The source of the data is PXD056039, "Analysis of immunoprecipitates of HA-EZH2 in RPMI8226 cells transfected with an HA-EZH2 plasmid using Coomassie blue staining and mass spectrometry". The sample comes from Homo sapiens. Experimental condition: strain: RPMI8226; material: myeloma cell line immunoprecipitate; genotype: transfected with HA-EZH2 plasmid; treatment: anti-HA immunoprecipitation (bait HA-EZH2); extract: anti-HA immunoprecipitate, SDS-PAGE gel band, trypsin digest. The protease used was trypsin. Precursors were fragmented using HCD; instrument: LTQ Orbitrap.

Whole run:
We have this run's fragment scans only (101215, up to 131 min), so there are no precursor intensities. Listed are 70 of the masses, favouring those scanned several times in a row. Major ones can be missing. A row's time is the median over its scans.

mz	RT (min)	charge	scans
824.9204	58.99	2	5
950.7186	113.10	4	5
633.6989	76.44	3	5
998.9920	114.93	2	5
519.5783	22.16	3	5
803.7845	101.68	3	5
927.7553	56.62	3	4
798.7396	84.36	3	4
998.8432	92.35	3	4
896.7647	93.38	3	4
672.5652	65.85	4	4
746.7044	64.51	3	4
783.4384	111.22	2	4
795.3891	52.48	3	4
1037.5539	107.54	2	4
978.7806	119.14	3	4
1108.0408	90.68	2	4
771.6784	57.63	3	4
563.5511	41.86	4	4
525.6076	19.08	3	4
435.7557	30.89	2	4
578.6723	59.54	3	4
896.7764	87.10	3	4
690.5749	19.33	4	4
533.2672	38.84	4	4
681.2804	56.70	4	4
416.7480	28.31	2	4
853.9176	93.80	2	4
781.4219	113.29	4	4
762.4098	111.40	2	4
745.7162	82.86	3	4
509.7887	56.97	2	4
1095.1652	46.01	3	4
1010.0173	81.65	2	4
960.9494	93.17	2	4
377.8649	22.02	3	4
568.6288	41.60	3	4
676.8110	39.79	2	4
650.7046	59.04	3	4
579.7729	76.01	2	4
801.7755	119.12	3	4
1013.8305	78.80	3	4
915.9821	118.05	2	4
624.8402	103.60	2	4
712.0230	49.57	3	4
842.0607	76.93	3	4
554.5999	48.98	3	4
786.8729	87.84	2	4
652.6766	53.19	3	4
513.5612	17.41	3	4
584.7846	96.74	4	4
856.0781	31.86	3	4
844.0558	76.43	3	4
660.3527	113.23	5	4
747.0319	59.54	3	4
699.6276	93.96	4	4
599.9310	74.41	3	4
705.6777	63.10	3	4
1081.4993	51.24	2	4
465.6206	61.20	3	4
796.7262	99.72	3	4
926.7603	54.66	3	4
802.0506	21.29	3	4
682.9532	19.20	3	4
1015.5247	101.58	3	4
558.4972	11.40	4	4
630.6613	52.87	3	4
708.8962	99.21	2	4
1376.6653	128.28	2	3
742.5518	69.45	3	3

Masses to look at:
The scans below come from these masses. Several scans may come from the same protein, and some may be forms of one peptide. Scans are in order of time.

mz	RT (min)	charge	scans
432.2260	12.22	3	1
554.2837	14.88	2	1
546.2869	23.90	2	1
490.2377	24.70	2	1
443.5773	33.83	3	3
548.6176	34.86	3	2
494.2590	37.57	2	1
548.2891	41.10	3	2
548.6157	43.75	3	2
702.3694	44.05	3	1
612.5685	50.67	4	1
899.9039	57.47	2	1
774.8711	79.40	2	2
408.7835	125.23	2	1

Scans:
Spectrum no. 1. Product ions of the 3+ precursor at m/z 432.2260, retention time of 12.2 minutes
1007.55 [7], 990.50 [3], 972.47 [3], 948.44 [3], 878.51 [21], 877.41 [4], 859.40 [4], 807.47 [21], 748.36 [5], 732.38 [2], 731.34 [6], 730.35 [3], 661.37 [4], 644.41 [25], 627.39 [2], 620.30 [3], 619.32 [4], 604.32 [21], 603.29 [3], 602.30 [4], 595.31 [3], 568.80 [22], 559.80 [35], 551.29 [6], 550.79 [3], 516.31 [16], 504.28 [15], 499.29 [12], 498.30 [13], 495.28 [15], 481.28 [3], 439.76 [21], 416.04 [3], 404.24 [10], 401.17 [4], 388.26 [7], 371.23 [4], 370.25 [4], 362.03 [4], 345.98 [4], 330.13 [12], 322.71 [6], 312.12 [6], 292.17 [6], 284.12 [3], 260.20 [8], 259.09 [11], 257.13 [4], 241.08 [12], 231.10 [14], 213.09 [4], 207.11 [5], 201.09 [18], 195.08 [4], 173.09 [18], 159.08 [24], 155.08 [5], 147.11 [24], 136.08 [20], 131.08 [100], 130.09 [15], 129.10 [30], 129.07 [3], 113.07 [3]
Fragment annotation:
- y1, 147.11
- y2, 260.20
- y3, 388.26
- y4, 516.31
- y5, 644.41
- y5^2, 322.71
- y6, 807.47
- y6^2, 404.24
- y7, 878.51
- y7^2, 439.76
- y8, 1007.55
- y8^2, 504.28
- y9^2, 568.80
- y10^2, 604.32
- b2, 159.08
- y1-H2O, 129.10
- y1-NH3, 130.09
- y3-H2O, 370.25
- y3-NH3, 371.23
- y4-H2O, 498.30
- y4-NH3, 499.29
- y5-NH3, 627.39
- y8-H2O^2, 495.28
- y9-H2O^2, 559.80
- y10-H2O^2, 595.31
- a2, 131.08
- int AE-CO, 173.09
- int AE, 201.09
- int EE-CO, 231.10
- int EE-H2O, 241.08
- int QQ, 257.13
- int EE, 259.09
- int YK, 292.17
- int AEE-H2O, 312.12
- int AEE, 330.13
- int AEEA, 401.17
- immonium Y, 136.08
Proposed sequence: SAEEAYKQQIK [0.99]
From: NF-kappa-B-repressing factor (NKRF, O15226)

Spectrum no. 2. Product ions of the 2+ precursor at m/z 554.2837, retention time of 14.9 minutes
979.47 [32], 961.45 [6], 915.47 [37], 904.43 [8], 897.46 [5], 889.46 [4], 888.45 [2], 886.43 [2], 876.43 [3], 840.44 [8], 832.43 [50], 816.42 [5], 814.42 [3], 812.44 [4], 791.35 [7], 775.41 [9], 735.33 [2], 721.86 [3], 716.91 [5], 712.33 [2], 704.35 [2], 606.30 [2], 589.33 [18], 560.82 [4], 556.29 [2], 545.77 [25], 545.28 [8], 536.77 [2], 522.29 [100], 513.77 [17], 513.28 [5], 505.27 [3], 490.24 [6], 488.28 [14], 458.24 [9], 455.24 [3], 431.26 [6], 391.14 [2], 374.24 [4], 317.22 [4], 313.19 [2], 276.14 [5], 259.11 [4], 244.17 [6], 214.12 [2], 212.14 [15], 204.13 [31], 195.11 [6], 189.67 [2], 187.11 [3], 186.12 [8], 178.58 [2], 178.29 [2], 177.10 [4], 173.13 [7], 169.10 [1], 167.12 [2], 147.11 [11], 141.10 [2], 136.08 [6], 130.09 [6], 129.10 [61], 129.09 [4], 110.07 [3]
Fragment annotation:
- y1, 147.11
- y2, 204.13
- y3, 317.22
- y4, 374.24
- y5, 431.26
- y6, 488.28
- y7, 589.33
- y8, 775.41
- y9, 832.43
- y10, 979.47
- y10^2, 490.24
- b2, 276.14
- b8, 791.35
- b9, 904.43
- b10, 961.45
- y1-H2O, 129.10
- y1-NH3, 130.09
- y2-H2O, 186.12
- y2-NH3, 187.11
- y9-H2O, 814.42
- y10-CH4SO, 915.47
- y10-CH4SO^2, 458.24
- b2-CH4SO, 212.14
- b2-NH3, 259.11
- b4-CH4SO, 455.24
- b5-CH4SO, 556.29
- b9-CH4SO, 840.44
- b9-H2O, 886.43
- b10-CH4SO, 897.46
- a9, 876.43
- p-CH4SO^2, 522.29
- p-H2O^2, 545.28
- p-NH3^2, 545.77
- int M(+15.99)GW, 391.14
Proposed sequence: KM(+15.99)GWTGGGLGK [0.99]
From: NF-kappa-B-repressing factor (NKRF, O15226)

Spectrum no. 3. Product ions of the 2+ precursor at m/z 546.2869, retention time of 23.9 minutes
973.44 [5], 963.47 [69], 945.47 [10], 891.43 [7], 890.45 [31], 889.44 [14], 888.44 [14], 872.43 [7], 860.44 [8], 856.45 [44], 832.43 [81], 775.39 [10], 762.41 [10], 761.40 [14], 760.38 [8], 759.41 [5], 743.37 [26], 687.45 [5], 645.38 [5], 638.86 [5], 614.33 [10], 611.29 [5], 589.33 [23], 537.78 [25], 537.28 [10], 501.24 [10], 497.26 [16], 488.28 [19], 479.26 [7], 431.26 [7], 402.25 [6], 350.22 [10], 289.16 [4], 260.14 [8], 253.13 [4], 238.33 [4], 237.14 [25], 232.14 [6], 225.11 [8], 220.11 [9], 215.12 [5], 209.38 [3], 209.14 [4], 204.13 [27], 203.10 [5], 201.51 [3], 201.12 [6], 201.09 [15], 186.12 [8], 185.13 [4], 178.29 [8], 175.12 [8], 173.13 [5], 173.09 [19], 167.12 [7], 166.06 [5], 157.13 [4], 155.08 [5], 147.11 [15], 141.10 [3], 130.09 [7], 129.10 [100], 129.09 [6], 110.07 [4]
Against scan 2, this peptide measures about 15.99 Da lighter. Shared peaks include scan 2's y1, y2, y5, y6, y7 and y9. Moved by the same mass: scan 2's b2 to 260.14, b9 to 888.44, b10 to 945.47, y10 to 963.47.
Fragment annotation:
- y1, 147.11
- y2, 204.13
- y5, 431.26
- y6, 488.28
- y7, 589.33
- y9, 832.43
- y10, 963.47
- b2, 260.14
- b9, 888.44
- b10, 945.47
- y1-H2O, 129.10
- y1-NH3, 130.09
- y2-H2O, 186.12
- a9, 860.44
- p-H2O^2, 537.28
- p-NH3^2, 537.78
- b9 isotope, 889.44
Proposed sequence: KMGWTGGGLGK [0.99]
From: NF-kappa-B-repressing factor (NKRF, O15226)
Likely interfering peptide: VHIEIGPDGR, 2+, precursor 546.79. Ions: y1 175.12, y2 232.14, b2 237.14, b3 350.22, b4 479.26, y5 501.24, y6 614.33, y7 743.37, y8 856.45

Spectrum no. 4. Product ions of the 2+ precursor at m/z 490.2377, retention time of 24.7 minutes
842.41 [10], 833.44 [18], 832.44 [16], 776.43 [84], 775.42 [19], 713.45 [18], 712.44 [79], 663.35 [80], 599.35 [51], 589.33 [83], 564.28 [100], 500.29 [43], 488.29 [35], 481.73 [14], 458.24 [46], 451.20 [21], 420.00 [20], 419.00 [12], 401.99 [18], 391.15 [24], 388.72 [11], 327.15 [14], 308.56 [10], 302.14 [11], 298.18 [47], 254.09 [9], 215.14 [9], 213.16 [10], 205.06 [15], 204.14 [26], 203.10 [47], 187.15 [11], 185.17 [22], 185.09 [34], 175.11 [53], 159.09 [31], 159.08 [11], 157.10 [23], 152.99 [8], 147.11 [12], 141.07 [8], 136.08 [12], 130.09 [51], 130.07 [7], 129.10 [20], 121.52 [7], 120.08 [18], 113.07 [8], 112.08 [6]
Compared with scan 2, this peptide measures about 128.09 Da lighter. The peaks in common include scan 2's y1, y2, y6, y7, y8 and y9.
Fragment annotation:
- y1, 147.11
- y2, 204.14
- y6, 488.29
- y7, 589.33
- y8, 775.42
- y9, 832.44
- b2, 205.06
- b3, 391.15
- y1-H2O, 129.10
- y1-NH3, 130.09
- b2-CH4SO, 141.07
- b3-CH4SO, 327.15
- p-CH4SO^2, 458.24
- p-NH3^2, 481.73
- immonium W, 159.09
- y9 isotope, 833.44
Proposed sequence: M(+15.99)GWTGGGLGK [0.99]
From: NF-kappa-B-repressing factor (NKRF, O15226)
Likely interfering peptide: TTLVIM(+15.99)ER, 2+, precursor 489.77. Ions: b2 203.10, y3 451.20, y4 564.28, y5 663.35, y6 776.43

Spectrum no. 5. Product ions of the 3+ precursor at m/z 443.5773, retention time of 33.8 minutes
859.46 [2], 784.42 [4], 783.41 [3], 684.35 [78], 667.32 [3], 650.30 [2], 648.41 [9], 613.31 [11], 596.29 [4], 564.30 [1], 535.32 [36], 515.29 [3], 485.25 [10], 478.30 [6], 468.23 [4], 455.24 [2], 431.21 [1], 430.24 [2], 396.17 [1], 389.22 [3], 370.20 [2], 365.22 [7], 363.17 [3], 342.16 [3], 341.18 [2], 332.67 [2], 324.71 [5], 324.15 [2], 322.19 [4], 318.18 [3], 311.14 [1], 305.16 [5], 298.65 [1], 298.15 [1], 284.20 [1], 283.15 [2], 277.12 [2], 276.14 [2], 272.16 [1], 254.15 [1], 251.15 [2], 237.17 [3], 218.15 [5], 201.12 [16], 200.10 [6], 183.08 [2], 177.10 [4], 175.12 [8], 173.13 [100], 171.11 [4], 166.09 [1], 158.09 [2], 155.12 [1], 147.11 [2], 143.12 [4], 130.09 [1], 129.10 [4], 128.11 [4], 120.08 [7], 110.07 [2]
Fragment annotation:
- y1, 147.11
- y7, 859.46
- y7^2, 430.24
- y9^2, 515.29
- b7, 684.35
- b9^2, 485.25
- y1-H2O, 129.10
- y1-NH3, 130.09
- a3, 272.16
- int LGL, 284.20
Proposed sequence: EGLGLDVERVNK [0.85]; alternatively none of these [0.15]
From: NF-kappa-B-repressing factor (NKRF, O15226)

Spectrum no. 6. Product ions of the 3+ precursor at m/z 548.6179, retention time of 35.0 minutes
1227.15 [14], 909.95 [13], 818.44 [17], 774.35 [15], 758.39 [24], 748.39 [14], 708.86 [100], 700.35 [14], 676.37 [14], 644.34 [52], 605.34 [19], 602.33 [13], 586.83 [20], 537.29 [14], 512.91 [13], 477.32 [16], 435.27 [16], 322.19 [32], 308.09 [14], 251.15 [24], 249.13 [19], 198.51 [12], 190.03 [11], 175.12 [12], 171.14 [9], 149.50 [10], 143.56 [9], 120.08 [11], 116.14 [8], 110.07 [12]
Fragment annotation:
- y1, 175.12
- y5, 602.33
- y9^2, 537.29
- y10^2, 586.83
- y11^2, 644.34
- y12^2, 708.86
- y13^2, 758.39
- y12-NH3^2, 700.35
Proposed sequence: GAVEDVISRN(+0.98)EIQGR [0.90]
From: NF-kappa-B-repressing factor (NKRF, O15226)

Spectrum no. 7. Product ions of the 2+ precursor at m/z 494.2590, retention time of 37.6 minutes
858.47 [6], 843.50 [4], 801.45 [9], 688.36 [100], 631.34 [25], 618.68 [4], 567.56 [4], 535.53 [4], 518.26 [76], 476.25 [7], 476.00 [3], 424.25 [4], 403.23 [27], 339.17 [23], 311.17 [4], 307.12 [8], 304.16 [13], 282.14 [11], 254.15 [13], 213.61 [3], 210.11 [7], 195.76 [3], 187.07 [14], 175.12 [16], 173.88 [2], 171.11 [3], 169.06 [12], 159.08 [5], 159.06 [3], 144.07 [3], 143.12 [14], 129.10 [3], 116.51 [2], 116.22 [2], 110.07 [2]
Fragment annotation:
- y1, 175.12
- y2, 304.16
- y3, 403.23
- y4, 518.26
- y5, 631.34
- y6, 688.36
- y7, 801.45
- y8, 858.47
- b2, 187.07
- b2-H2O, 169.06
- b3-H2O, 282.14
- b4-H2O, 339.17
- a2, 159.08
- int GL-CO, 143.12
- int GL, 171.11
Proposed sequence: EGLGLDVER [0.99]
From: NF-kappa-B-repressing factor (NKRF, O15226)

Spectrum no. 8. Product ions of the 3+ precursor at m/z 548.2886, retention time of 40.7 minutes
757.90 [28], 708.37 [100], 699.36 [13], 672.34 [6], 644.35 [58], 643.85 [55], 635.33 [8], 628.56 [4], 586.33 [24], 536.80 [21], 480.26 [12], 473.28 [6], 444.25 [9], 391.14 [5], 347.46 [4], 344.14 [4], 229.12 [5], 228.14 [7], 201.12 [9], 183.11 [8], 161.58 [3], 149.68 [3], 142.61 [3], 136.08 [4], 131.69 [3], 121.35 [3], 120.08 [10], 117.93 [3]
Relative to scan 6, this peptide measures about 0.99 Da lighter. Shifted by that mass, divided by the ion's charge: that scan's y9^2 to 536.80, y10^2 to 586.33, y11^2 to 643.85, y12^2 to 708.37, y13^2 to 757.90.
Fragment annotation:
- y4, 473.28
- y8^2, 480.26
- y9^2, 536.80
- y10^2, 586.33
- y11^2, 643.85
- y12^2, 708.37
- y13^2, 757.90
- b3, 228.14
- y11-NH3^2, 635.33
- y12-H2O^2, 699.36
- int IS-H2O, 183.11
- int IS, 201.12
- int VE, 229.12
- int VED, 344.14
- y11^2 isotope, 644.35
Proposed sequence: GAVEDVISRNEIQGR [0.99]
From: NF-kappa-B-repressing factor (NKRF, O15226)

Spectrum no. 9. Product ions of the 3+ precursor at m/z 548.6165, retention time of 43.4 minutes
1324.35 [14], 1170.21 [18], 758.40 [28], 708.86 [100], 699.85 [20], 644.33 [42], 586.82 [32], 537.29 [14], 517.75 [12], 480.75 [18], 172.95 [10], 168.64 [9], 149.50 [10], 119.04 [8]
The same precursor as scan 6, but 8 min later. Shared peaks include that scan's y9^2, y10^2, y11^2, y12^2 and y13^2.
Fragment annotation:
- y8^2, 480.75
- y9^2, 537.29
- y10^2, 586.82
- y11^2, 644.33
- y12^2, 708.86
- y13^2, 758.40
- y12-H2O^2, 699.85
Proposed sequence: GAVEDVISRN(+0.98)EIQGR [0.70]; alternatively GAVEDVISRNEIQ(+0.98)GR [0.15]; alternatively none of these [0.15]
The site of the modification is ambiguous.
From: NF-kappa-B-repressing factor (NKRF, O15226)

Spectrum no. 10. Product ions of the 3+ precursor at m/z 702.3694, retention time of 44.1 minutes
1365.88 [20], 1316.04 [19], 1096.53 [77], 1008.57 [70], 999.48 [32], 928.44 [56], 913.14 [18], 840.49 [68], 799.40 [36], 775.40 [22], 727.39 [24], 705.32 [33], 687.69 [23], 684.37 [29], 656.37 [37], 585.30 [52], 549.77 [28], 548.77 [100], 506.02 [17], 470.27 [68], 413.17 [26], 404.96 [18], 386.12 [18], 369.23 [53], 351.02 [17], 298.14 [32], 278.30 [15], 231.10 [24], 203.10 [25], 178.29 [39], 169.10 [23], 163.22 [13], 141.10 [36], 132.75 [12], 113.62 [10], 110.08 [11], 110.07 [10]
Fragment annotation:
- y4, 585.30
- y7, 999.48
- y8, 1096.53
- y8^2, 548.77
- y12^2, 799.40
Proposed sequence: FVIFPIQYPDIWKM(+15.99)YK as its M+1 isotope [0.70]; alternatively none of these [0.30]
From: Ribonucleoside-diphosphate reductase subunit M2 B (RRM2B, Q7LG56), if the peptide is right

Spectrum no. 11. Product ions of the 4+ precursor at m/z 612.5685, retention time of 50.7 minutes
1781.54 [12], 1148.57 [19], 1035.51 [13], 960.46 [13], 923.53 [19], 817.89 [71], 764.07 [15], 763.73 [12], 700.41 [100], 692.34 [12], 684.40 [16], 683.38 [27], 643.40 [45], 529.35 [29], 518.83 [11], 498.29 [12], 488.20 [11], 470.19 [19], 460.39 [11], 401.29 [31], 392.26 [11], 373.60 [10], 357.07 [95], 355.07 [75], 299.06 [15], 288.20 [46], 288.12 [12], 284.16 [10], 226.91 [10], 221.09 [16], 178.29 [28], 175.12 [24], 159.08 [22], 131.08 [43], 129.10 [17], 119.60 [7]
Fragment annotation:
- y1, 175.12
- y2, 288.20
- y3, 401.29
- y4, 529.35
- y5, 643.40
- y6, 700.41
- y19^3, 763.73
- b2, 159.08
- b3, 288.12
- b5, 488.20
- b10, 1148.57
- b14^2, 817.89
- y6-NH3, 683.38
- b5-H2O, 470.19
- a2, 131.08
Proposed sequence: SAEEAYKQQIKEDNIGNQLLR [0.99]
From: NF-kappa-B-repressing factor (NKRF, O15226)

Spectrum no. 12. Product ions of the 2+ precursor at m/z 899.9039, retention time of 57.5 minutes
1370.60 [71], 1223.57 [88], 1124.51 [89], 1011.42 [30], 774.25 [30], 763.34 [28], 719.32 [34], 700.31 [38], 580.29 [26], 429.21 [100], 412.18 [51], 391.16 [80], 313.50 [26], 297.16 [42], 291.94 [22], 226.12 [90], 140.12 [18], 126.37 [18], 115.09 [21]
Fragment annotation:
- y4, 429.21
- b7, 719.32
- b9, 1011.42
- b10, 1124.51
- b11, 1223.57
- b12, 1370.60
- y4-NH3, 412.18
- int PQ, 226.12
- int PQA, 297.16
Proposed sequence: (-17.03)-QEGQVGHYELVM(+15.99)PQAN [0.90]
From: NF-kappa-B-repressing factor (NKRF, O15226)

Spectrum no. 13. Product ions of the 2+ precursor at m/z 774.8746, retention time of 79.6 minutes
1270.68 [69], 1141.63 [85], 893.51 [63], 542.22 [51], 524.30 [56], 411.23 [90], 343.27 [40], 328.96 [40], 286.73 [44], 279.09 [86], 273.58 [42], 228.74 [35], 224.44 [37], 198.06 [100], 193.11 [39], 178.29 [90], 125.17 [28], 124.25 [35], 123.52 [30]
Fragment annotation:
- y3, 411.23
- y9, 1141.63
- y10, 1270.68
- b2, 279.09
Proposed sequence: MM(+15.99)ETFQQLITYK [0.45]; alternatively M(+15.99)METFQQLITYK [0.45]
The site of the modification is ambiguous.
From: Ubiquitin-protein ligase E3A (UBE3A, Q05086)

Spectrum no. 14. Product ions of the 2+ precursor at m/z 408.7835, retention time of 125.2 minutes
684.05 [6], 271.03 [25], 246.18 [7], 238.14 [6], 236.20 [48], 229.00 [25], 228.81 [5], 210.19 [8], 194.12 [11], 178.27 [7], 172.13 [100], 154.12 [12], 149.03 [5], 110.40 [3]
Fragment annotation: none made
Proposed sequence: unknown

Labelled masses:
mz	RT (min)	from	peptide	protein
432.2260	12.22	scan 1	SAEEAYKQQIK	NKRF
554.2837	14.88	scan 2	KM(+15.99)GWTGGGLGK	NKRF
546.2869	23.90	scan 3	KMGWTGGGLGK	NKRF
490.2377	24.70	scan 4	M(+15.99)GWTGGGLGK	NKRF
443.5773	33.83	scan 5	EGLGLDVERVNK	NKRF
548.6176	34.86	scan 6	GAVEDVISRN(+0.98)EIQGR	NKRF
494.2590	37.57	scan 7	EGLGLDVER	NKRF
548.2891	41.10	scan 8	GAVEDVISRNEIQGR	NKRF
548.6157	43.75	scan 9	GAVEDVISRN(+0.98)EIQGR (site uncertain)	NKRF
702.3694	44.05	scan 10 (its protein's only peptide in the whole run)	FVIFPIQYPDIWKM(+15.99)YK as its M+1 isotope (uncertain)	RRM2B, if the peptide is right (rests on one peptide)
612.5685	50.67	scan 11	SAEEAYKQQIKEDNIGNQLLR	NKRF
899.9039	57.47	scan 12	(-17.03)-QEGQVGHYELVM(+15.99)PQAN	NKRF
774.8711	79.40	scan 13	MM(+15.99)ETFQQLITYK (site uncertain)	UBE3A
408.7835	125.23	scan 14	unknown	-

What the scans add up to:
- Scans 1, 2, 3, 4, 5, 6, 7, 8, 9, 11 and 12: 8 peptides of NF-kappa-B-repressing factor (NKRF, O15226). These scans cover residues 525-571, 589-600 and 675-690 of its 690 residues.